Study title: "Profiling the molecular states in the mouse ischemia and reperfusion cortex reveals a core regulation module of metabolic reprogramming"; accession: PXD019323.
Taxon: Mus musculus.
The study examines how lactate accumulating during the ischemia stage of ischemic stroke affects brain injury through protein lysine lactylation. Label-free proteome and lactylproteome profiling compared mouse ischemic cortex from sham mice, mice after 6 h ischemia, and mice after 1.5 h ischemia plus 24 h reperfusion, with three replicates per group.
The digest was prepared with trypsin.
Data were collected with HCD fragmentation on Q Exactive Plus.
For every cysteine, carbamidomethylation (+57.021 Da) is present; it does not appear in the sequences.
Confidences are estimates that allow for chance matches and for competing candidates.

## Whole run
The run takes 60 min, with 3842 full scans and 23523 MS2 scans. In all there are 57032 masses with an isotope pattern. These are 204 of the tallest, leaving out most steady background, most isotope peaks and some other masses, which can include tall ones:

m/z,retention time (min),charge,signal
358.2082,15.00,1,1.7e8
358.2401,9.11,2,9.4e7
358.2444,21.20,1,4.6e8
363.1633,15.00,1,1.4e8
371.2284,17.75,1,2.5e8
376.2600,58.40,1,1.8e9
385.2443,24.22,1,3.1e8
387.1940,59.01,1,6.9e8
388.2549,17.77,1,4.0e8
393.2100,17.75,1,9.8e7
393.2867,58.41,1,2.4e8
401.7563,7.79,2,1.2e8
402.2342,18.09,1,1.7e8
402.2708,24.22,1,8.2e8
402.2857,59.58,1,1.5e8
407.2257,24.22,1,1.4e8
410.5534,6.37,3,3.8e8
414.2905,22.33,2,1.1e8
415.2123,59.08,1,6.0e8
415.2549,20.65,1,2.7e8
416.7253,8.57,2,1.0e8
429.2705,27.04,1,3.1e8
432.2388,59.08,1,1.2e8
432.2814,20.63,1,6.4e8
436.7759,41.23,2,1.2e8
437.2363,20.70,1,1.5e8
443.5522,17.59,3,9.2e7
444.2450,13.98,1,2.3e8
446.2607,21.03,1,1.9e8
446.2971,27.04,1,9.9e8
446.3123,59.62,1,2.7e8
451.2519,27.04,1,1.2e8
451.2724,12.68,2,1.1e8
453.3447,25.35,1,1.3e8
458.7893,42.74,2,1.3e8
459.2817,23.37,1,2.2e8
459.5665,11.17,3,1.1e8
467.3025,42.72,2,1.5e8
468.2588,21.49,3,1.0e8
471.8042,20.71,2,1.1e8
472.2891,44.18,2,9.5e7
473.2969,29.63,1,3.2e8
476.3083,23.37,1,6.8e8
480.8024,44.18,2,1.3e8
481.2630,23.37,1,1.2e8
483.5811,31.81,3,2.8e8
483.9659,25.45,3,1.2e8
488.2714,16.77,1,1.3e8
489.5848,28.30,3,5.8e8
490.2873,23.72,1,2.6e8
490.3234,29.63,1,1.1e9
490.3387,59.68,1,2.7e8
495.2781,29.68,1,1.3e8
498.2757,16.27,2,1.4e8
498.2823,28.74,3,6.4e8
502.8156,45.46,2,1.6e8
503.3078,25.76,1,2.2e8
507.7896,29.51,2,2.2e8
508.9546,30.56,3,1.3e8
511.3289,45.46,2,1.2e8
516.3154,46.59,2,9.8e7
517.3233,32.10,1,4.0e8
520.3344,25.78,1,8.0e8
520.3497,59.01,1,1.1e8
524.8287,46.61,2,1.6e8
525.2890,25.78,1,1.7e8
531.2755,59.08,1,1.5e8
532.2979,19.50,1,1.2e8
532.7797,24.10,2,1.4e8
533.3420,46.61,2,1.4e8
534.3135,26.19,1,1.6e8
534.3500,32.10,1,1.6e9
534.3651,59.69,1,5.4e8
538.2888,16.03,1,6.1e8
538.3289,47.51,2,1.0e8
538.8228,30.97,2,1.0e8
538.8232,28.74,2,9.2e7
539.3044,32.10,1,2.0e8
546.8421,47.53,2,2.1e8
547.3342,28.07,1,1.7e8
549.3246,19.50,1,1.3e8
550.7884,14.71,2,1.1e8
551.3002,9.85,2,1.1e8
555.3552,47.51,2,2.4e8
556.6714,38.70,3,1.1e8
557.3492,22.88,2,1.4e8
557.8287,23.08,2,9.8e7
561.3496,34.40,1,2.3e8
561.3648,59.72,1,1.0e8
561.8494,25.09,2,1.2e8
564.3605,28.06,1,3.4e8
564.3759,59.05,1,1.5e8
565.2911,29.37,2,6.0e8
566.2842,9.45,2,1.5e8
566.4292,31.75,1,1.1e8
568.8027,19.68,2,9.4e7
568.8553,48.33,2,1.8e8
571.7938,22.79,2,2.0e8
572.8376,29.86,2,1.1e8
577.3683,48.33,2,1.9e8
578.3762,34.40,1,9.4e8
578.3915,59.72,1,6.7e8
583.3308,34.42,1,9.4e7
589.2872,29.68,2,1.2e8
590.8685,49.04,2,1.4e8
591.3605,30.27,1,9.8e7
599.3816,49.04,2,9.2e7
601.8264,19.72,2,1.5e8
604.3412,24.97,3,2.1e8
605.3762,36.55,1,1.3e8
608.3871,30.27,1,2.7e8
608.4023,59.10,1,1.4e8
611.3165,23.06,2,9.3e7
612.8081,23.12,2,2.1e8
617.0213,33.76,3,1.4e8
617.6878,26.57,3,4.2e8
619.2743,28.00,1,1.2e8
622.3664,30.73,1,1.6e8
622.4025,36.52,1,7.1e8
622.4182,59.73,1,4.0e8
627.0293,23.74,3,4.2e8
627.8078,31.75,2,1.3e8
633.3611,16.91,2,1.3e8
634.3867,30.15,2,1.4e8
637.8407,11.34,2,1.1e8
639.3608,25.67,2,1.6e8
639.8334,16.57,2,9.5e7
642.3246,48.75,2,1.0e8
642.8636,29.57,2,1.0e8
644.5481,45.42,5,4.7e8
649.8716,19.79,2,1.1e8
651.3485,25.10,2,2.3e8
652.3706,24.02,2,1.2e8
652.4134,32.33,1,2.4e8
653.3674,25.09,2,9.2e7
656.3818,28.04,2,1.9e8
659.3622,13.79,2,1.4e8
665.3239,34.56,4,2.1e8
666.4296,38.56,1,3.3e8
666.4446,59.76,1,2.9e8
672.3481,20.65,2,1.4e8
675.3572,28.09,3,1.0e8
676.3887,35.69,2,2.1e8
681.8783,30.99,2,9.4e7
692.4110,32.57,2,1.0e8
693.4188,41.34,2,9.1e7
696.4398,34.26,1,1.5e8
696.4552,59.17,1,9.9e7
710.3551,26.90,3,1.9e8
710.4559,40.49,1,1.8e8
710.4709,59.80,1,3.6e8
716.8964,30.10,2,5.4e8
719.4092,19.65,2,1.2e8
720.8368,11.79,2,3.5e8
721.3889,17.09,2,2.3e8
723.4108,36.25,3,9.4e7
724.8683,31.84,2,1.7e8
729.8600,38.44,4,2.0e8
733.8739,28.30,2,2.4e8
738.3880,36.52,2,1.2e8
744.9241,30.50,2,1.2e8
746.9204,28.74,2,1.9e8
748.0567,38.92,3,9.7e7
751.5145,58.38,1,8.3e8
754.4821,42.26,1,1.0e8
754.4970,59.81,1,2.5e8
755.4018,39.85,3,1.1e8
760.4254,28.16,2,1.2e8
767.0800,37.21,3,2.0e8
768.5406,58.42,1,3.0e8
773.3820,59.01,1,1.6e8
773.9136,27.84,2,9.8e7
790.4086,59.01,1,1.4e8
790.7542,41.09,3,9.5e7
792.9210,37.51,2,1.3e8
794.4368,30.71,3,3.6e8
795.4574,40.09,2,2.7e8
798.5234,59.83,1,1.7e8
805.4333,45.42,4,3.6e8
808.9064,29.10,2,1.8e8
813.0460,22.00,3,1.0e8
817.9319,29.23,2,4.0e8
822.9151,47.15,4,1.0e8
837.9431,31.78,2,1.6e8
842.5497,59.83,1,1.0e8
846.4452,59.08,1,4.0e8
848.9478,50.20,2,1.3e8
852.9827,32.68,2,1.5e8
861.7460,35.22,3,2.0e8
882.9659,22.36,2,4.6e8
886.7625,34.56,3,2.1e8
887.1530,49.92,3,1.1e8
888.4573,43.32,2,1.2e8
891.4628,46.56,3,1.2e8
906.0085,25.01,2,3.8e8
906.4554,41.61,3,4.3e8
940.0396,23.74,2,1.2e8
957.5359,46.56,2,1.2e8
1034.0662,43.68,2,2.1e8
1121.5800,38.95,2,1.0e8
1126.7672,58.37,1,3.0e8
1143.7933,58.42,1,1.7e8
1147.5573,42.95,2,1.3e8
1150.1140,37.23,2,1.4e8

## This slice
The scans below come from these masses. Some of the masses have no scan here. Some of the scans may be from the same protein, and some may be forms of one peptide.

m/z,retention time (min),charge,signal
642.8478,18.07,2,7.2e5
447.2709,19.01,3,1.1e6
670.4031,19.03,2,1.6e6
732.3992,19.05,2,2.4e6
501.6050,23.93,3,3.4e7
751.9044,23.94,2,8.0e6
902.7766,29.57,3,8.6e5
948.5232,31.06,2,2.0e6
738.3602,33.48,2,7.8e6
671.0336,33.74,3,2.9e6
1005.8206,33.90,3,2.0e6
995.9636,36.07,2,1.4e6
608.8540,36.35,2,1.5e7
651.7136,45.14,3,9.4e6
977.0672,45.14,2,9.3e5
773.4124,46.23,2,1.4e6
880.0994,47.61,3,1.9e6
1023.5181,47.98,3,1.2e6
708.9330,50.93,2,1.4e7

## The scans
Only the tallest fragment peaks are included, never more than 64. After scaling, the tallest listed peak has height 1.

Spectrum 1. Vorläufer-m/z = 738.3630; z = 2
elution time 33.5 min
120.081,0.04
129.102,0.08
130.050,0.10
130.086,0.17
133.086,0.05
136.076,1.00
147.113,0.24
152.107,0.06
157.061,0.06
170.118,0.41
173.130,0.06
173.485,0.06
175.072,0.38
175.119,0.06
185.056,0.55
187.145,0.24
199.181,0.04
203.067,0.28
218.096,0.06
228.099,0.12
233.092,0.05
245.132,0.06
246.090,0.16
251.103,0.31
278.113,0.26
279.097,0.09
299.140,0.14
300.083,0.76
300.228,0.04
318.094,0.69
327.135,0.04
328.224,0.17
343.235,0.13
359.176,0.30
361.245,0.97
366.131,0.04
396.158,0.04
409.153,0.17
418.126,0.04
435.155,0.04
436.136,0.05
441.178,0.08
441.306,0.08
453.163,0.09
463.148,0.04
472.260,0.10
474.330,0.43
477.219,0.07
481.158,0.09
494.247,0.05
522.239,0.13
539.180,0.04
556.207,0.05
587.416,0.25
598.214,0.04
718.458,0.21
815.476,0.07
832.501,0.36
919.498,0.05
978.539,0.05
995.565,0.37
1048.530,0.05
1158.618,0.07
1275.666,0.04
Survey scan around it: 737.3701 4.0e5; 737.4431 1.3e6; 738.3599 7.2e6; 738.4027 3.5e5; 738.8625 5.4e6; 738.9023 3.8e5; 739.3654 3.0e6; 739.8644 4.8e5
Putative IDs: {"DSDYYNMLLK[hydroxyisobutyryl]K": "very likely, 90%"}
Protein: AP-2 complex subunit beta (Ap2b1, Q9DBG3)
Interpreted peaks:
129.10 y1-H2O
130.09 y1-NH3
136.08 Y immonium
147.11 y1
175.07 a2
185.06 b2-H2O
203.07 b2
218.10 NM-CO internal
245.13 ML internal
246.09 NM internal
251.10 DY-CO internal
278.11 YN internal
279.10 DY internal
299.14 YY-CO internal
300.08 b3-H2O
300.23 LK[hydroxyisobutyryl]-CO internal
318.09 b3
327.14 YY internal
328.22 LK[hydroxyisobutyryl] internal
343.24 y2-H2O
359.18 NML internal
361.25 y2
366.13 SDY internal
409.15 YNM internal
441.18 YYN internal
441.31 LLK[hydroxyisobutyryl] internal
453.16 a4
463.15 b4-H2O
472.26 NMLL internal
474.33 y3
481.16 b4
522.24 YNML internal
556.21 DYYN internal
587.42 y4
718.46 y5
815.48 y6-NH3
832.50 y6
978.54 y7-NH3
995.57 y7
1158.62 y8

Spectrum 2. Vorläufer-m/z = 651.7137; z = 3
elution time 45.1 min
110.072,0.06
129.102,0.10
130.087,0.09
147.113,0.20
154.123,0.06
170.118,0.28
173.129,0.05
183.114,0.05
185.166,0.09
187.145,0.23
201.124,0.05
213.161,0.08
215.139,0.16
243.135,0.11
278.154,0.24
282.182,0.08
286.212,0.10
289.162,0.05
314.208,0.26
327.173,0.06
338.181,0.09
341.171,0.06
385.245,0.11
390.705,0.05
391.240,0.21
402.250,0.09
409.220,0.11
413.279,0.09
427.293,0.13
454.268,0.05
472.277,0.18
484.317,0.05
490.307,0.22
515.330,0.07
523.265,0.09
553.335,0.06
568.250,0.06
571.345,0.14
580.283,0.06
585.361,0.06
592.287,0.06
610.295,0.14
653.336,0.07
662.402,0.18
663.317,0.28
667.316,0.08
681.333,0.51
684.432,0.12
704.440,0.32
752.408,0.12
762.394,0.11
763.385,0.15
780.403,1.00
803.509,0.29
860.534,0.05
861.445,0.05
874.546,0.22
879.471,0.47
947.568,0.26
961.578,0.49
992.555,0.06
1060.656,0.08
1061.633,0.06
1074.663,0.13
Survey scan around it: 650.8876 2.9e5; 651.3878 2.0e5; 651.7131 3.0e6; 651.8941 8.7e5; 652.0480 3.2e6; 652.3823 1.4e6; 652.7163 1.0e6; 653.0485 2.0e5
Putative IDs: {"LSHANSAVVLSAVK[hydroxyisobutyryl]VLMK": "very likely, 90%"}
Protein: AP-2 complex subunit beta (Ap2b1, Q9DBG3) (or a close relative)
Interpreted peaks:
110.07 H immonium
129.10 y1-H2O
130.09 y1-NH3
147.11 y1
173.13 a2
183.11 b2-H2O
185.17 VL-CO internal
201.12 b2
213.16 VL internal
278.15 y2
286.21 VK[hydroxyisobutyryl]-CO internal
314.21 VK[hydroxyisobutyryl] internal
338.18 b3
341.17 b7++
385.25 AVK[hydroxyisobutyryl] internal
390.71 b8++
391.24 y3
409.22 b4
413.28 VK[hydroxyisobutyryl]V internal
427.29 K[hydroxyisobutyryl]VL internal
472.28 SAVK[hydroxyisobutyryl] internal
484.32 AVK[hydroxyisobutyryl]V internal
490.31 y4
523.27 b5
592.29 b6-H2O
610.30 b6
653.34 a7
663.32 b7-H2O
681.33 b7
704.44 y5
752.41 a8
762.39 b8-H2O
780.40 b8
803.51 y6
874.55 y7
879.47 b9
961.58 y8
992.56 b10
1074.66 y9

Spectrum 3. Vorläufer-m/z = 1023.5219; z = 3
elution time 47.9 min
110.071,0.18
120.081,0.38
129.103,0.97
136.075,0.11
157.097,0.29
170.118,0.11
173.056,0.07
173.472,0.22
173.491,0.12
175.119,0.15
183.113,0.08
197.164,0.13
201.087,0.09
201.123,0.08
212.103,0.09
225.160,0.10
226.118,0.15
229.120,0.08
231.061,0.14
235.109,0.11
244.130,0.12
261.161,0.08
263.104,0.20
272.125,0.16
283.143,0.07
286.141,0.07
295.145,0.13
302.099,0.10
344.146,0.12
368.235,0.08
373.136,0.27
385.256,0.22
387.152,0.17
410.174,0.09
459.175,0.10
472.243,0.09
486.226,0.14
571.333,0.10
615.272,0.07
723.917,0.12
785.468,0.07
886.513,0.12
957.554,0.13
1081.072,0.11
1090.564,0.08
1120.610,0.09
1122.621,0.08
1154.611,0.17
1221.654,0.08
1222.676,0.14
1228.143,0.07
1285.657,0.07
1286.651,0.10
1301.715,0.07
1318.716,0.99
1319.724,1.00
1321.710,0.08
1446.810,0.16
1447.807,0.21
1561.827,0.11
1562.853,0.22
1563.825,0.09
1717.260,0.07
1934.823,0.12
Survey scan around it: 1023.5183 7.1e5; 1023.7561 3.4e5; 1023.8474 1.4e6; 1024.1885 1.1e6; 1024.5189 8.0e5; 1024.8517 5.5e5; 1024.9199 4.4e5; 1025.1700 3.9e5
Putative IDs: {"GVDDLDFFIGDEAIDKPTYATK[hydroxyisobutyryl]WPIR": "very likely, 90%"}
Protein: Actin-related protein 3B (Actr3b, Q641P0)
Interpreted peaks:
120.08 F immonium
129.10 a2
136.08 Y immonium
157.10 b2
173.06 GD internal
175.12 y1
201.09 EA internal
201.12 DL-CO internal
229.12 DL internal
231.06 DD internal
235.11 YA internal
244.13 a3
261.16 FI internal
263.10 DF internal
272.13 b3
286.14 IGD internal
295.15 FF internal
302.10 GDE internal
344.15 DDL internal
368.24 y3-NH3
373.14 GDEA internal
385.26 y3
387.15 b4
410.17 DFF internal
459.18 DDLD internal
571.33 y4
723.92 y11++
785.47 y5
886.51 y6
957.55 y7
1120.61 y8
1221.65 y9
1318.72 y10
1319.72 y10 isotope
1446.81 y11
1447.81 y11 isotope
1561.83 y12

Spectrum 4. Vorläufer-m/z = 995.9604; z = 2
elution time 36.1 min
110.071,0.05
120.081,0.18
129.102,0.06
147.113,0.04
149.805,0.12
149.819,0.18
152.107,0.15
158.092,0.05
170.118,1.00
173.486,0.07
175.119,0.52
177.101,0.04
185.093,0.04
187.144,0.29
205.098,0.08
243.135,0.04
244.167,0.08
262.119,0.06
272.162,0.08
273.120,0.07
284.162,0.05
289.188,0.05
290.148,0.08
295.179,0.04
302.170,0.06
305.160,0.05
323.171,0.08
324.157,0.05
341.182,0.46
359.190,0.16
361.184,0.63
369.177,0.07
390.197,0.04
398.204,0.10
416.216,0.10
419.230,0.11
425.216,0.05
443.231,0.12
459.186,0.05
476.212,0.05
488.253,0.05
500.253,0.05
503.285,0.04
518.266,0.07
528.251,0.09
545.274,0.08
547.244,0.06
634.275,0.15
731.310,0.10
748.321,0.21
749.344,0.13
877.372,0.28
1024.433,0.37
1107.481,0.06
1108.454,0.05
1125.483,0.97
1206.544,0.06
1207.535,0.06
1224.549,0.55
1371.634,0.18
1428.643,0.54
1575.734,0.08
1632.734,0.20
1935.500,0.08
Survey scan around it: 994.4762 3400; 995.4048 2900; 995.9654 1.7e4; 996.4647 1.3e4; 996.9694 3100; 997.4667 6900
Putative IDs: {"GSK[hydroxyisobutyryl]GFGFVTFENSADADR": "very likely, 90%"}
Protein: RNA binding protein fox-1 homolog 1 (Rbfox1, Q9JJ43) (or a close relative)
Interpreted peaks:
120.08 F immonium
158.09 y1-NH3
175.12 y1
177.10 GF-CO internal
205.10 GF internal
244.17 K[hydroxyisobutyryl]G-CO internal
262.12 GFG internal
272.16 K[hydroxyisobutyryl]G internal
273.12 y2-NH3
284.16 SK[hydroxyisobutyryl]-H2O internal
290.15 y2
302.17 SK[hydroxyisobutyryl] internal
341.18 b3-H2O
359.19 b3
361.18 y3
398.20 b4-H2O
416.22 b4
419.23 K[hydroxyisobutyryl]GF internal
459.19 y4-NH3
476.21 y4
545.27 b5-H2O
547.24 y5
634.28 y6
731.31 y7-NH3
748.32 y7
749.34 b14-H2O++
877.37 y8
1024.43 y9
1107.48 y10-H2O
1108.45 y10-NH3
1125.48 y10
1206.54 y11-H2O
1207.54 y11-NH3
1224.55 y11
1371.63 y12
1428.64 y13
1575.73 y14
1632.73 y15

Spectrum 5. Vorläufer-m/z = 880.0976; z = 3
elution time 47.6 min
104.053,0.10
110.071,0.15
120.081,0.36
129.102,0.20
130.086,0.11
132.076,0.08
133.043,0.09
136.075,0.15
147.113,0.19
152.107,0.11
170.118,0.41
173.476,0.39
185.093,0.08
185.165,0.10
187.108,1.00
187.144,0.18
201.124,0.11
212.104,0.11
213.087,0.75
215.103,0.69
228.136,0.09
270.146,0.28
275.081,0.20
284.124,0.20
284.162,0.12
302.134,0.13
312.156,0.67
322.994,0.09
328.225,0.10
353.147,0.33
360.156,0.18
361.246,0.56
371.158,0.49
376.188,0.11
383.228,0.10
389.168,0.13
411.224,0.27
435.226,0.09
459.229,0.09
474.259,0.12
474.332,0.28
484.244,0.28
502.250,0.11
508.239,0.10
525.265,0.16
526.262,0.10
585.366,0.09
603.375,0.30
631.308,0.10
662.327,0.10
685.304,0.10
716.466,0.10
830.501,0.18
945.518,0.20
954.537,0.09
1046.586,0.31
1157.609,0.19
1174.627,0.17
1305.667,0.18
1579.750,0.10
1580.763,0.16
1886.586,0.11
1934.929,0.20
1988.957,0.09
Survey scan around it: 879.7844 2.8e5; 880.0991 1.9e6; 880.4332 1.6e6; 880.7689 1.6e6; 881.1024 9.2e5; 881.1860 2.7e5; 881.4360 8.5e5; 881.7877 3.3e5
Putative IDs: {"DVSSLFPDVVNCMQTDNLELK[hydroxyisobutyryl]K": "very likely, 90%"}
Protein: AP-2 complex subunit beta (Ap2b1, Q9DBG3)
Interpreted peaks:
104.05 M immonium
120.08 F immonium
129.10 y1-H2O
130.09 y1-NH3
133.04 C(cam) immonium
147.11 y1
185.09 PD-CO internal
187.11 a2
201.12 SL internal
213.09 PD internal
215.10 b2
228.14 NL internal
275.08 NC internal
284.12 b3-H2O
302.13 b3
312.16 PDV internal
328.23 LK[hydroxyisobutyryl] internal
360.16 FPD internal
361.25 y2
371.16 b4-H2O
389.17 b4
411.22 PDVV internal
435.23 SSLF internal
474.26 a5
474.33 y3
484.24 b5-H2O
502.25 b5
525.27 PDVVN internal
585.37 y4-H2O
603.38 y4
631.31 b6-H2O
685.30 PDVVNC internal
716.47 y5
830.50 y6
945.52 y7
1046.59 y8
1157.61 y9-NH3
1174.63 y9
1305.67 y10
1579.75 y12
1580.76 y12 isotope

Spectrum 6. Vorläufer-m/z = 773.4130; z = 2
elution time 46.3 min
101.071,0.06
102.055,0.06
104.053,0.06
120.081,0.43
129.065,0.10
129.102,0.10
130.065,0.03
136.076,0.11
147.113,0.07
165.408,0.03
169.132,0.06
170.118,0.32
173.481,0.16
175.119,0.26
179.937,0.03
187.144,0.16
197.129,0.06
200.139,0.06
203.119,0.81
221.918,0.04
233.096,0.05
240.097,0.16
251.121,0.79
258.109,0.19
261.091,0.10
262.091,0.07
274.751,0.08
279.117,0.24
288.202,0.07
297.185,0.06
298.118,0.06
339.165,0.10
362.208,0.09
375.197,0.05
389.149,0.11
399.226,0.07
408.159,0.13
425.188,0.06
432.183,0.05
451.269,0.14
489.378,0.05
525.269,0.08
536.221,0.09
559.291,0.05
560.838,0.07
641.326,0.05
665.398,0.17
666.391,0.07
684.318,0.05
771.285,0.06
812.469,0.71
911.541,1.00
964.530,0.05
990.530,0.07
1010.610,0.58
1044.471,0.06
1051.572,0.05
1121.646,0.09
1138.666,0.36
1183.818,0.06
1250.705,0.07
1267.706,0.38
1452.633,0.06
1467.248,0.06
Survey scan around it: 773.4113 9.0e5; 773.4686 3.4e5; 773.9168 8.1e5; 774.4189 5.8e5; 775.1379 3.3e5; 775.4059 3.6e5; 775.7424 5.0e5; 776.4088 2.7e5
Putative IDs: {"FMEQVVFK[hydroxyisobutyryl]YLR": "very likely, 90%"}
Protein: Actin-related protein 3B (Actr3b, Q641P0)
Interpreted peaks:
101.07 Q immonium
102.06 E immonium
104.05 M immonium
120.08 F immonium
136.08 Y immonium
175.12 y1
233.10 ME-CO internal
240.10 EQ-H2O internal
251.12 a2
258.11 EQ internal
261.09 ME internal
279.12 b2
288.20 y2
362.21 FK[hydroxyisobutyryl] internal
389.15 MEQ internal
408.16 b3
451.27 y3
525.27 FK[hydroxyisobutyryl]Y internal
536.22 b4
665.40 y4
812.47 y5
911.54 y6
1010.61 y7
1121.65 y8-NH3
1138.67 y8
1267.71 y9

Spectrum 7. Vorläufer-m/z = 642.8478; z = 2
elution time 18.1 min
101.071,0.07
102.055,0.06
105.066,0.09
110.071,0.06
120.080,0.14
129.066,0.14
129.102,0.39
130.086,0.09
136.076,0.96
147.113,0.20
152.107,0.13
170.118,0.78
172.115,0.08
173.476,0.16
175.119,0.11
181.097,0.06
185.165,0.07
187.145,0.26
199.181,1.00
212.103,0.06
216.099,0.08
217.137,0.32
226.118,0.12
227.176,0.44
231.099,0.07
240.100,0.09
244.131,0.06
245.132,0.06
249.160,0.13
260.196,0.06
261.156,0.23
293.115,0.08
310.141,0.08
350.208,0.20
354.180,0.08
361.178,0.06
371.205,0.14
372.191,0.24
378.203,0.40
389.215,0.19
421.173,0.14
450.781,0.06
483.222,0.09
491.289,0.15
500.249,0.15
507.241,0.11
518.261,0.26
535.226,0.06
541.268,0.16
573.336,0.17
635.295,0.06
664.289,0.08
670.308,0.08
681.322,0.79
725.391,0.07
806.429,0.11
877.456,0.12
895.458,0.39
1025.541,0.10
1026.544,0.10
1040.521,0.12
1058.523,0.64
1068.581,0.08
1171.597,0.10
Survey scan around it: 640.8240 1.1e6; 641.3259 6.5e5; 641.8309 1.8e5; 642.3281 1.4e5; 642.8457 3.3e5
Putative IDs: {"ILYK[hydroxyisobutyryl]YEQNK": "very likely, 90%"}
Protein: Guanine nucleotide-binding protein subunit alpha-11 (Gna11, P21278)
Interpreted peaks:
101.07 Q immonium
102.06 E immonium
129.10 y1-H2O
130.09 y1-NH3
136.08 Y immonium
147.11 y1
199.18 a2
227.18 b2
244.13 y2-NH3
261.16 y2
293.12 YE internal
350.21 YK[hydroxyisobutyryl]-CO internal
371.21 y3-H2O
372.19 y3-NH3
378.20 YK[hydroxyisobutyryl] internal
389.22 y3
421.17 YEQ internal
491.29 LYK[hydroxyisobutyryl] internal
500.25 y4-H2O
518.26 y4
541.27 YK[hydroxyisobutyryl]Y internal
664.29 y5-NH3
670.31 YK[hydroxyisobutyryl]YE internal
681.32 y5
895.46 y6
1058.52 y7
1171.60 y8

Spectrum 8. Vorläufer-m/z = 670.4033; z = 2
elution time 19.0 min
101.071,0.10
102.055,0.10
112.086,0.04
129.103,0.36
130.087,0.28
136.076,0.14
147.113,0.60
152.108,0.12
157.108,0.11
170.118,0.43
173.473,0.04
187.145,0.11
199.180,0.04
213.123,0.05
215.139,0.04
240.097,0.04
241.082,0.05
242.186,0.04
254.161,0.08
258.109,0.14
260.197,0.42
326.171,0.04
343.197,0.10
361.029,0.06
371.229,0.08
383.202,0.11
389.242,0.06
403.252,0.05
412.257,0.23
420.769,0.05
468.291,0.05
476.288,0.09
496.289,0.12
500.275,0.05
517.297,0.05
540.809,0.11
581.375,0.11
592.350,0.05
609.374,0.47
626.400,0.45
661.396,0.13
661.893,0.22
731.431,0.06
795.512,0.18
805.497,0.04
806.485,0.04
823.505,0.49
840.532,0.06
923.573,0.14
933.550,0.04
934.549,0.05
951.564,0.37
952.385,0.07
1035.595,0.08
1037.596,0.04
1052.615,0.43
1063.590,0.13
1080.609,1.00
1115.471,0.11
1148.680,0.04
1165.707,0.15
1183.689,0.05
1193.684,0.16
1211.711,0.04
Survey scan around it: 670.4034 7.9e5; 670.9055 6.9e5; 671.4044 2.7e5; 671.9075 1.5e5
Putative IDs: {"RPEILK[hydroxyisobutyryl]QEIK": "very likely, 90%"}
Protein: AP-2 complex subunit beta (Ap2b1, Q9DBG3)
Interpreted peaks:
101.07 Q immonium
102.06 E immonium
112.09 R-NH3 immonium
129.10 y1-H2O
130.09 y1-NH3
147.11 y1
240.10 QE-H2O internal
242.19 y2-H2O
254.16 b2
258.11 QE internal
260.20 y2
343.20 K[hydroxyisobutyryl]Q internal
371.23 y3-H2O
383.20 b3
389.24 y3
403.25 b6-H2O++
412.26 b6++
468.29 a4
476.29 b7++
496.29 b4
500.28 y4-NH3
517.30 y4
540.81 b8++
581.38 a5
592.35 y9++
609.37 b5
661.40 precursor-H2O++
661.89 precursor-NH3++
731.43 y5
795.51 a6
805.50 b6-H2O
806.49 b6-NH3
823.51 b6
923.57 a7
933.55 b7-H2O
934.55 b7-NH3
951.56 b7
1052.62 a8
1063.59 b8-NH3
1080.61 b8
1183.69 y9
1193.68 b9

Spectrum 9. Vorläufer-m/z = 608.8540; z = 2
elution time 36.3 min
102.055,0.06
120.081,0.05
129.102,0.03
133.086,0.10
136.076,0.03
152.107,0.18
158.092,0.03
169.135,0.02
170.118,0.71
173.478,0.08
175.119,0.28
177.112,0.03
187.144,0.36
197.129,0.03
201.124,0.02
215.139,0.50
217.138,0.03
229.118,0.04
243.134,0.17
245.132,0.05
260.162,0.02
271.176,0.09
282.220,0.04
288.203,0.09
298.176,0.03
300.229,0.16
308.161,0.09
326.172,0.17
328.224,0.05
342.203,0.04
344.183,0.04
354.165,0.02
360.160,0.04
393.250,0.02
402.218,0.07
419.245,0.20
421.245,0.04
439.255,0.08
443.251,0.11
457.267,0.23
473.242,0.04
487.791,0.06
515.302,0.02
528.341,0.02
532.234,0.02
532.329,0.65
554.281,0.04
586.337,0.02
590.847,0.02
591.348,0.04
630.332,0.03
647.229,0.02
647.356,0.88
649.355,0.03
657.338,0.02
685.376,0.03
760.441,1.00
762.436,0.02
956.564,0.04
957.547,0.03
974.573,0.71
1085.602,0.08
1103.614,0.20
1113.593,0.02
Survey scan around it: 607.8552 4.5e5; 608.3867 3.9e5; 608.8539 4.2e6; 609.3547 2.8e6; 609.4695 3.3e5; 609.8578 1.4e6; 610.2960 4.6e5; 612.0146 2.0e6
Putative IDs: {"LEK[hydroxyisobutyryl]LDIMIR": "very likely, 90%"}
Protein: AP-2 complex subunit beta (Ap2b1, Q9DBG3) (or a close relative)
Interpreted peaks:
102.06 E immonium
158.09 y1-NH3
175.12 y1
201.12 LD-CO internal
215.14 a2
217.14 IM-CO internal
229.12 LD internal
243.13 b2
245.13 IM internal
271.18 y2-NH3
288.20 y2
300.23 K[hydroxyisobutyryl]L-CO internal
326.17 EK[hydroxyisobutyryl]-H2O internal
328.22 K[hydroxyisobutyryl]L internal
342.20 LDI internal
344.18 EK[hydroxyisobutyryl] internal
360.16 DIM internal
402.22 y3-NH3
419.25 y3
439.26 b3-H2O
443.25 K[hydroxyisobutyryl]LD internal
457.27 b3
473.24 LDIM internal
487.79 y7++
515.30 y4-NH3
532.33 y4
630.33 y5-NH3
647.36 y5
685.38 b5
760.44 y6
956.56 y7-H2O
957.55 y7-NH3
974.57 y7
1085.60 y8-H2O
1103.61 y8

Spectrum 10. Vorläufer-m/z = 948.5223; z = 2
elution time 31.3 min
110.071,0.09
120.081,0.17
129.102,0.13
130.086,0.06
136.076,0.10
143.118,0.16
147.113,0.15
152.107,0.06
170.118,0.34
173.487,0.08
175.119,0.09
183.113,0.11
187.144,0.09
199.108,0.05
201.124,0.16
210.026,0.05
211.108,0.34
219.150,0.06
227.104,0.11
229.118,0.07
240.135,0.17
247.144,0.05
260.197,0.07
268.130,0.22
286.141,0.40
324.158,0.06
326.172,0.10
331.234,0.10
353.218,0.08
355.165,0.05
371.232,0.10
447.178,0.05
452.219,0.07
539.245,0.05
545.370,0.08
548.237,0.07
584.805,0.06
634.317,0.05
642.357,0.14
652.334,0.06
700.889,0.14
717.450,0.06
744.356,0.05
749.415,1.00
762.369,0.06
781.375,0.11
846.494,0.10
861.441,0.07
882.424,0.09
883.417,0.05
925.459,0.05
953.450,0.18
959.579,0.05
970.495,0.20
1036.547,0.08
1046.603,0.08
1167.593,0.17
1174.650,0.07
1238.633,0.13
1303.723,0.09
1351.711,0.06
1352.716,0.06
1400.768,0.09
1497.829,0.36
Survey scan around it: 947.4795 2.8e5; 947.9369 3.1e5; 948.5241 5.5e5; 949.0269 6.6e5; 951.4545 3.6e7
Putative IDs: {"EVGIPPEQSLETAK[hydroxyisobutyryl]AIK": "very likely, 90%"}
Protein: Actin-related protein 3B (Actr3b, Q641P0)
Interpreted peaks:
129.10 y1-H2O
130.09 y1-NH3
147.11 y1
199.11 PE-CO internal
201.12 a2
211.11 b2-H2O
227.10 PE internal
229.12 b2
260.20 y2
268.13 b3-H2O
286.14 b3
324.16 PPE internal
331.23 y3
539.25 PPEQS internal
545.37 y4
652.33 PPEQSL internal
700.89 y12++
717.45 y6
749.42 y13++
846.49 y7
959.58 y8
1046.60 y9
1303.72 y11
1400.77 y12
1497.83 y13

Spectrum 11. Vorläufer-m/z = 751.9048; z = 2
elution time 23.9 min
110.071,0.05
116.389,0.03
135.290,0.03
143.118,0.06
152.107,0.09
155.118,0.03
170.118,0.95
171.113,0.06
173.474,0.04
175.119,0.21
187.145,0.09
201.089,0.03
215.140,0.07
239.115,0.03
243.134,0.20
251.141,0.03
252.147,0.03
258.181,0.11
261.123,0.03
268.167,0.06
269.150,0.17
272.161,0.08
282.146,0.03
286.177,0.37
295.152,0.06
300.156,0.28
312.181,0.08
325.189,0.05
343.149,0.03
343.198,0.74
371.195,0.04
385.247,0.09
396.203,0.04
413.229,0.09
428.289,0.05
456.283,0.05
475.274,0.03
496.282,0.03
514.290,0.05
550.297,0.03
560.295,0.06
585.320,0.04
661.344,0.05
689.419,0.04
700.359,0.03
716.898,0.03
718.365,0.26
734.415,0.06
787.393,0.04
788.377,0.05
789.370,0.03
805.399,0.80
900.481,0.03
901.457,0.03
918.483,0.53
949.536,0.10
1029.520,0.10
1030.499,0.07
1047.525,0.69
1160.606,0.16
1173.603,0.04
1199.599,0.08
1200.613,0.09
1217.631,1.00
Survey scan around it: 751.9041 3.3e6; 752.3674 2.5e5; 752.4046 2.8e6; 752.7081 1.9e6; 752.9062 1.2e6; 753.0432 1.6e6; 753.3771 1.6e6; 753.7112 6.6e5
Putative IDs: {"AK[hydroxyisobutyryl]GLEISGTFTHR": "very likely, 90%"}
Protein: AP-2 complex subunit beta (Ap2b1, Q9DBG3)
Interpreted peaks:
110.07 H immonium
143.12 GL-CO internal
171.11 GL internal
175.12 y1
215.14 LE-CO internal
239.12 TH internal
243.13 LE internal
258.18 a2
268.17 b2-H2O
269.15 b2-NH3
272.16 K[hydroxyisobutyryl]G internal
282.15 GLE-H2O internal
286.18 b2
295.15 y2-NH3
300.16 GLE internal
312.18 y2
325.19 b3-H2O
343.20 b3
385.25 K[hydroxyisobutyryl]GL internal
396.20 y3-NH3
413.23 y3
428.29 a4
456.28 b4
514.29 K[hydroxyisobutyryl]GLE internal
560.30 y4
585.32 b5
661.34 y5
700.36 y6-H2O
718.37 y6
787.39 y7-H2O
788.38 y7-NH3
805.40 y7
901.46 y8-NH3
918.48 y8
1029.52 y9-H2O
1030.50 y9-NH3
1047.53 y9
1160.61 y10
1200.61 y11-NH3
1217.63 y11

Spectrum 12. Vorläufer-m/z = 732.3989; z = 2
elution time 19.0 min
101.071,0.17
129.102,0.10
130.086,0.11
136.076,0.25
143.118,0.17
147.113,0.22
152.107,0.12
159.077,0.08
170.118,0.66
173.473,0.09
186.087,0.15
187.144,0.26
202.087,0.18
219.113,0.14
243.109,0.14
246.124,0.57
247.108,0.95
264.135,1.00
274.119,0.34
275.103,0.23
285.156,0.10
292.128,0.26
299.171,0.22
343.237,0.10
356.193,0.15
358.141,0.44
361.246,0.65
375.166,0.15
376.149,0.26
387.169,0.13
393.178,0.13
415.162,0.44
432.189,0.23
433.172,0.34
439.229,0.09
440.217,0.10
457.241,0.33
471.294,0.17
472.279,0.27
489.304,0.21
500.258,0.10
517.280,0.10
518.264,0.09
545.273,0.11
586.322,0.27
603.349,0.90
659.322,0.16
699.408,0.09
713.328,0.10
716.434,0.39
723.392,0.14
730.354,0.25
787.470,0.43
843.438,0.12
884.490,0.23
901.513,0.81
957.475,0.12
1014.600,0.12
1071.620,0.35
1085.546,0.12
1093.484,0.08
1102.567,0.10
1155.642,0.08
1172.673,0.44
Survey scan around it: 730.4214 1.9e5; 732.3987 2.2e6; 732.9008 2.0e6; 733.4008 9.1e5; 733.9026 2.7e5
Putative IDs: {"QYTGINAINQK[hydroxyisobutyryl]K": "very likely, 90%"}
Protein: Actin-related protein 3B (Actr3b, Q641P0)
Interpreted peaks:
101.07 a1
129.10 y1-H2O
130.09 y1-NH3
136.08 Y immonium
147.11 y1
159.08 TG internal
186.09 NA internal
243.11 NQ internal
264.14 a2
274.12 b2-H2O
275.10 b2-NH3
285.16 GIN internal
292.13 b2
299.17 INA internal
343.24 y2-H2O
356.19 INQ internal
361.25 y2
375.17 b3-H2O
376.15 b3-NH3
393.18 b3
432.19 b4-H2O
433.17 b4-NH3
457.24 NQK[hydroxyisobutyryl] internal
471.29 y3-H2O
472.28 y3-NH3
489.30 y3
545.27 b5-H2O
586.32 y4-NH3
603.35 y4
659.32 b6-H2O
699.41 y5-NH3
716.43 y5
723.39 precursor-H2O++
730.35 b7-H2O
787.47 y6
843.44 b8-H2O
884.49 y7-NH3
901.51 y7
957.48 b9-H2O
1014.60 y8
1071.62 y9
1085.55 b10-H2O
1155.64 y10-NH3
1172.67 y10

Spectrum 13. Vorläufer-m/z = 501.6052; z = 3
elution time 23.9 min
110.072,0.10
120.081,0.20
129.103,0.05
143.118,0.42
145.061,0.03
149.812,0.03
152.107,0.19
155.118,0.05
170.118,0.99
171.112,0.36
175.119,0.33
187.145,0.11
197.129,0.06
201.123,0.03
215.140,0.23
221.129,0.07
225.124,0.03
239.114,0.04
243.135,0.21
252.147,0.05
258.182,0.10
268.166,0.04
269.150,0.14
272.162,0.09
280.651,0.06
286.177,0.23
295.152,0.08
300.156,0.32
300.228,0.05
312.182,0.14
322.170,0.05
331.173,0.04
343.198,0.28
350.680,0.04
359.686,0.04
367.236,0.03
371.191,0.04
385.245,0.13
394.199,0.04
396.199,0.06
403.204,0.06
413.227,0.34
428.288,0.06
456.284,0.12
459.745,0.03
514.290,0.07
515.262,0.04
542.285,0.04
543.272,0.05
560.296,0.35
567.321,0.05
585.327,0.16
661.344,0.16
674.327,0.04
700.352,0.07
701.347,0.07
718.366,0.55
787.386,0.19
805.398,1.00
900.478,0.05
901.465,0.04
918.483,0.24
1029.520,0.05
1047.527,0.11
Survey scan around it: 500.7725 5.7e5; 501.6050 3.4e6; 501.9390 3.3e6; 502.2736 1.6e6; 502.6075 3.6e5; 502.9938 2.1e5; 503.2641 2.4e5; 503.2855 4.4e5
The same neutral mass as scan 11, in a different charge state and at about the same time. Recurring here: that scan's y2, y3, y4, y5, y6, y7, y8 and y9.
Putative IDs: {"AK[hydroxyisobutyryl]GLEISGTFTHR": "very likely, 90%"}
Protein: AP-2 complex subunit beta (Ap2b1, Q9DBG3)
Interpreted peaks:
110.07 H immonium
120.08 F immonium
143.12 GL-CO internal
145.06 SG internal
171.11 GL internal
175.12 y1
201.12 IS internal
215.14 LE-CO internal
225.12 LE-H2O internal
239.11 TH internal
243.14 LE internal
258.18 a2
268.17 b2-H2O
269.15 b2-NH3
272.16 K[hydroxyisobutyryl]G internal
280.65 y4++
286.18 b2
295.15 y2-NH3
300.16 GLE internal
312.18 y2
322.17 y5-H2O++
331.17 y5++
343.20 b3
350.68 y6-H2O++
359.69 y6++
385.25 K[hydroxyisobutyryl]GL internal
394.20 y7-H2O++
396.20 y3-NH3
403.20 y7++
413.23 y3
428.29 a4
456.28 b4
459.75 y8++
514.29 K[hydroxyisobutyryl]GLE internal
515.26 y9-H2O++
542.29 y4-H2O
543.27 y4-NH3
560.30 y4
567.32 b5-H2O
585.33 b5
661.34 y5
700.35 y6-H2O
718.37 y6
787.39 y7-H2O
805.40 y7
900.48 y8-H2O
918.48 y8
1029.52 y9-H2O
1047.53 y9

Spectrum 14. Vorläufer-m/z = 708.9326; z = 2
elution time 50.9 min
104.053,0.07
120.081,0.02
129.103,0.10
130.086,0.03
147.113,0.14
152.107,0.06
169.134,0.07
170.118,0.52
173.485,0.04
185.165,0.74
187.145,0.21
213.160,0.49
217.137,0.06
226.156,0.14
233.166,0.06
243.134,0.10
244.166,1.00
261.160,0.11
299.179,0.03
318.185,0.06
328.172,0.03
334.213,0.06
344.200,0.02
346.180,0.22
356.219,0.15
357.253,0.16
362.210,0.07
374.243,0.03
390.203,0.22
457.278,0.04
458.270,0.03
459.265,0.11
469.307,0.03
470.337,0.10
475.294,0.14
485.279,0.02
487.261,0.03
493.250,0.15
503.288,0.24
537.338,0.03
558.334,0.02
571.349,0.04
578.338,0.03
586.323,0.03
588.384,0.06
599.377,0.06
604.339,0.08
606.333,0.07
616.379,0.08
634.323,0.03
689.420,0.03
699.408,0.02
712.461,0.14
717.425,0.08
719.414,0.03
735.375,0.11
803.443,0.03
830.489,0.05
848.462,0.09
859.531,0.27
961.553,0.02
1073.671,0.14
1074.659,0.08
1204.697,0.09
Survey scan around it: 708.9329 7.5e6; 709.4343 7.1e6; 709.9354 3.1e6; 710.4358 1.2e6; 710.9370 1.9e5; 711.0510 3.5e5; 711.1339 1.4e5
Putative IDs: {"VLMK[hydroxyisobutyryl]FLELLPK": "very likely, 90%"}
Protein: AP-2 complex subunit beta (Ap2b1, Q9DBG3)
Interpreted peaks:
104.05 M immonium
120.08 F immonium
129.10 y1-H2O
130.09 y1-NH3
147.11 y1
185.17 a2
213.16 b2
226.16 y2-H2O
233.17 FL-CO internal
243.13 LE internal
244.17 y2
261.16 FL internal
318.19 MK[hydroxyisobutyryl]-CO internal
334.21 K[hydroxyisobutyryl]F-CO internal
344.20 b3
346.18 MK[hydroxyisobutyryl] internal
356.22 LEL internal
357.25 y3
362.21 K[hydroxyisobutyryl]F internal
390.20 FLE internal
459.27 LMK[hydroxyisobutyryl] internal
469.31 LELL internal
470.34 y4
475.29 K[hydroxyisobutyryl]FL internal
493.25 MK[hydroxyisobutyryl]F internal
503.29 FLEL internal
537.34 y8++
558.33 b4
599.38 y5
604.34 K[hydroxyisobutyryl]FLE internal
606.33 LMK[hydroxyisobutyryl]F internal
712.46 y6
859.53 y7
1073.67 y8
1204.70 y9

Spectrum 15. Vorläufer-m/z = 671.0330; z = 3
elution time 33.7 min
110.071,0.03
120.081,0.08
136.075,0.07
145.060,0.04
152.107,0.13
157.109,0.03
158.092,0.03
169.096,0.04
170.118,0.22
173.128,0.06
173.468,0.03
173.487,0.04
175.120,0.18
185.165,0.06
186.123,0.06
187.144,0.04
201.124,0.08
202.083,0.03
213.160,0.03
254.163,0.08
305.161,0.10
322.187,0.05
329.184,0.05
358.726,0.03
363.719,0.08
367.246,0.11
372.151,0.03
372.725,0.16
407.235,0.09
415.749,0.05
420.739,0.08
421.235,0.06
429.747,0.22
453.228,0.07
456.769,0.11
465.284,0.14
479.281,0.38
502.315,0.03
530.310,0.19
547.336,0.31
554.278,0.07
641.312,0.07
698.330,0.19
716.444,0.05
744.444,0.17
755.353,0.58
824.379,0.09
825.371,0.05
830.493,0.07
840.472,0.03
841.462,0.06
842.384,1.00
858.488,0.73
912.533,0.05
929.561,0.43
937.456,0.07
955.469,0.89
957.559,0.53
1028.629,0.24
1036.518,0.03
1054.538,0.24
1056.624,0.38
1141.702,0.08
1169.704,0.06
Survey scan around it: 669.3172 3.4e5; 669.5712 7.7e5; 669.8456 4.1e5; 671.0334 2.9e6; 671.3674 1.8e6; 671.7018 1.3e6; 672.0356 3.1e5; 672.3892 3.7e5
Putative IDs: {"RPLYK[hydroxyisobutyryl]NVVLSGGSTMFR": "very likely, 90%"}
Protein: Actin-related protein 3B (Actr3b, Q641P0)
Interpreted peaks:
120.08 F immonium
136.08 Y immonium
145.06 SG internal
157.11 y1-H2O
158.09 y1-NH3
173.13 LS-CO internal
175.12 y1
185.17 VL-CO internal
201.12 LS internal
202.08 SGG internal
213.16 VL internal
254.16 b2
305.16 y2-NH3
322.19 y2
329.18 K[hydroxyisobutyryl]N internal
363.72 b5-H2O++
367.25 b3
372.73 b5++
420.74 b6-H2O++
421.24 b6-NH3++
429.75 b6++
453.23 y3
479.28 b7++
502.32 a4
530.31 b4
554.28 y4
641.31 y5
698.33 y6
716.44 a5
744.44 b5
755.35 y7
824.38 y8-H2O
830.49 a6
840.47 b6-H2O
841.46 b6-NH3
842.38 y8
858.49 b6
929.56 a7
937.46 y9-H2O
955.47 y9
957.56 b7
1028.63 a8
1036.52 y10-H2O
1054.54 y10
1056.62 b8
1169.70 b9

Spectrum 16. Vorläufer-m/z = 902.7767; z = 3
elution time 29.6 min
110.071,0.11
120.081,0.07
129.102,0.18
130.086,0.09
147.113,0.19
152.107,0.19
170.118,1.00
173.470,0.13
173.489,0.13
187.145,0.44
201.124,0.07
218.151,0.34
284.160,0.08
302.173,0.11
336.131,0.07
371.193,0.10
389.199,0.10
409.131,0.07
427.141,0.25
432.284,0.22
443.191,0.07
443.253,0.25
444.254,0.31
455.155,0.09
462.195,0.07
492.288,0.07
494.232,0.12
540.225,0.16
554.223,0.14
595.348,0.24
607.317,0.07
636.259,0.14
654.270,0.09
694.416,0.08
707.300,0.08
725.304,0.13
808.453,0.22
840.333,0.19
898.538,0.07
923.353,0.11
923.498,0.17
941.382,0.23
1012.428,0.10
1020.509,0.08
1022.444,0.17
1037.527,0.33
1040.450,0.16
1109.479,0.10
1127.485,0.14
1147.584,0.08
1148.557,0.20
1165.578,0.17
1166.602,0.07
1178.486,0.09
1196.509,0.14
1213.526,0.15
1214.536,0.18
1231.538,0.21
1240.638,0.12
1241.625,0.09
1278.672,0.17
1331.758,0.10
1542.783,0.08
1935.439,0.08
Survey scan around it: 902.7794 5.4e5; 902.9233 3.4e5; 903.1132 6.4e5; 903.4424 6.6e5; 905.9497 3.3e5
Putative IDs: {"ECHLNADTVSSK[hydroxyisobutyryl]LQNN[Deamidated]NVYTIAK": "likely, 75%", "ECHLNADTVSSK[hydroxyisobutyryl]LQNNN[Deamidated]VYTIAK": "long shot, 10%"}
Protein: AP-2 complex subunit beta (Ap2b1, Q9DBG3)
Interpreted peaks (best match):
110.07 H immonium
129.10 y1-H2O
130.09 y1-NH3
147.11 y1
201.12 y2-NH3
218.15 y2
284.16 SK[hydroxyisobutyryl]-H2O internal
302.17 SK[hydroxyisobutyryl] internal
409.13 b3-H2O
427.14 b3
432.28 y4
443.19 NN[Deamidated]NV internal
540.23 b4
595.35 y5
636.26 b5-H2O
654.27 b5
694.42 y6
707.30 b6-H2O
725.30 b6
808.45 y7
840.33 b7
941.38 b8
1020.51 y9-NH3
1022.44 b9-H2O
1037.53 y9
1040.45 b9
1109.48 b10-H2O
1127.49 b10
1147.58 y10-H2O
1148.56 y10-NH3
1196.51 b11-H2O
1278.67 y11

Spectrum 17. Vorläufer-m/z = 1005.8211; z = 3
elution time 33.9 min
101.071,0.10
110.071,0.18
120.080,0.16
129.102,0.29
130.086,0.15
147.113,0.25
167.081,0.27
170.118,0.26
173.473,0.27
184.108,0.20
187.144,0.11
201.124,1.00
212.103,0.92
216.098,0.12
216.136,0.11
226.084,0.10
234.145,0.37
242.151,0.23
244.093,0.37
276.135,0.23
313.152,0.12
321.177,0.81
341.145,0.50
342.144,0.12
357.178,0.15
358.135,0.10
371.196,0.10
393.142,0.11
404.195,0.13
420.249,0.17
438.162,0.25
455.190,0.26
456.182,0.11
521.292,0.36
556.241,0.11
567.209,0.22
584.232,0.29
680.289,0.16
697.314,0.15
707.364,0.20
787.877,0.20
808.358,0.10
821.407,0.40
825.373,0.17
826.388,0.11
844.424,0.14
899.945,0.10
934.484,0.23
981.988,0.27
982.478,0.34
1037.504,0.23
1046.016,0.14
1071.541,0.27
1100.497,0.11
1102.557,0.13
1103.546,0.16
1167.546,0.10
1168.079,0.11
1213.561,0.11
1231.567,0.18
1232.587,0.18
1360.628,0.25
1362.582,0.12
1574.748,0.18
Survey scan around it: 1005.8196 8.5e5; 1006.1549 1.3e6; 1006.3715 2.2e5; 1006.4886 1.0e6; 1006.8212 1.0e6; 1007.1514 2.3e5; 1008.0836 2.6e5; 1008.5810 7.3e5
Putative IDs: {"DIPNENELQFQIK[hydroxyisobutyryl]ECHLNADTVSSK": "very likely, 90%"}
Protein: AP-2 complex subunit beta (Ap2b1, Q9DBG3)
Interpreted peaks:
101.07 Q immonium
110.07 H immonium
120.08 F immonium
129.10 y1-H2O
130.09 y1-NH3
147.11 y1
184.11 PN-CO internal
201.12 a2
212.10 PN internal
216.10 NE-CO internal
216.14 y2-H2O
226.08 NE-H2O internal
234.15 y2
242.15 LQ internal
244.09 NE internal
276.14 QF internal
321.18 y3
341.15 PNE internal
357.18 NEL internal
358.14 NEN internal
371.20 ELQ internal
404.20 QFQ internal
420.25 y4
455.19 PNEN internal
521.29 y5
584.23 PNENE internal
697.31 PNENEL internal
707.36 y7
787.88 y13++
821.41 y8
844.42 y14++
899.95 y15-NH3++
934.48 y9
981.99 y16++
1037.50 y17-NH3++
1046.02 y17++
1071.54 y10
1102.56 y18++
1213.56 y11-H2O
1231.57 y11
1360.63 y12
1574.75 y13

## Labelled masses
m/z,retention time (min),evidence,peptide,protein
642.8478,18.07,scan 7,ILYK[hydroxyisobutyryl]YEQNK,Gna11
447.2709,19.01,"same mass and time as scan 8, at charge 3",RPEILK[hydroxyisobutyryl]QEIK,Ap2b1
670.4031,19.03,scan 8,RPEILK[hydroxyisobutyryl]QEIK,Ap2b1
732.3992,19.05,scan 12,QYTGINAINQK[hydroxyisobutyryl]K,Actr3b
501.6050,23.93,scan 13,AK[hydroxyisobutyryl]GLEISGTFTHR,Ap2b1
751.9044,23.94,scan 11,AK[hydroxyisobutyryl]GLEISGTFTHR,Ap2b1
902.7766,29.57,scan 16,ECHLNADTVSSK[hydroxyisobutyryl]LQNN[Deamidated]NVYTIAK (uncertain),Ap2b1
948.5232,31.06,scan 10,EVGIPPEQSLETAK[hydroxyisobutyryl]AIK,Actr3b
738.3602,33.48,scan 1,DSDYYNMLLK[hydroxyisobutyryl]K,Ap2b1
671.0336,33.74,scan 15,RPLYK[hydroxyisobutyryl]NVVLSGGSTMFR,Actr3b
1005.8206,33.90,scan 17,DIPNENELQFQIK[hydroxyisobutyryl]ECHLNADTVSSK,Ap2b1
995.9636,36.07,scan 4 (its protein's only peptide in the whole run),GSK[hydroxyisobutyryl]GFGFVTFENSADADR,Rbfox1 (or a close relative) (rests on one peptide)
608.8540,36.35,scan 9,LEK[hydroxyisobutyryl]LDIMIR,Ap2b1 (or a close relative)
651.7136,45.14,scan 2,LSHANSAVVLSAVK[hydroxyisobutyryl]VLMK,Ap2b1 (or a close relative)
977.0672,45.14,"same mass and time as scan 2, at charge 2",LSHANSAVVLSAVK[hydroxyisobutyryl]VLMK,Ap2b1 (or a close relative)
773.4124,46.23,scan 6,FMEQVVFK[hydroxyisobutyryl]YLR,Actr3b
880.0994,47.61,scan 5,DVSSLFPDVVNCMQTDNLELK[hydroxyisobutyryl]K,Ap2b1
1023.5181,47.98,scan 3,GVDDLDFFIGDEAIDKPTYATK[hydroxyisobutyryl]WPIR,Actr3b
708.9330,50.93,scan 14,VLMK[hydroxyisobutyryl]FLELLPK,Ap2b1

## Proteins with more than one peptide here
- Scans 1, 2, 5, 8, 9, 11, 13, 14, 16 and 17: 9 peptides of AP-2 complex subunit beta (Ap2b1, Q9DBG3). These scans cover residues 46-67, 248-283, 313-322, 336-344, 720-732 and 843-878 of its 937 residues. 2 of the peptides could also come from a close relative.
- Scans 3, 6, 10, 12 and 15: 5 peptides of Actin-related protein 3B (Actr3b, Q641P0). These scans cover residues 54-79, 92-102, 212-228, 255-266 and 313-329 of its 418 residues.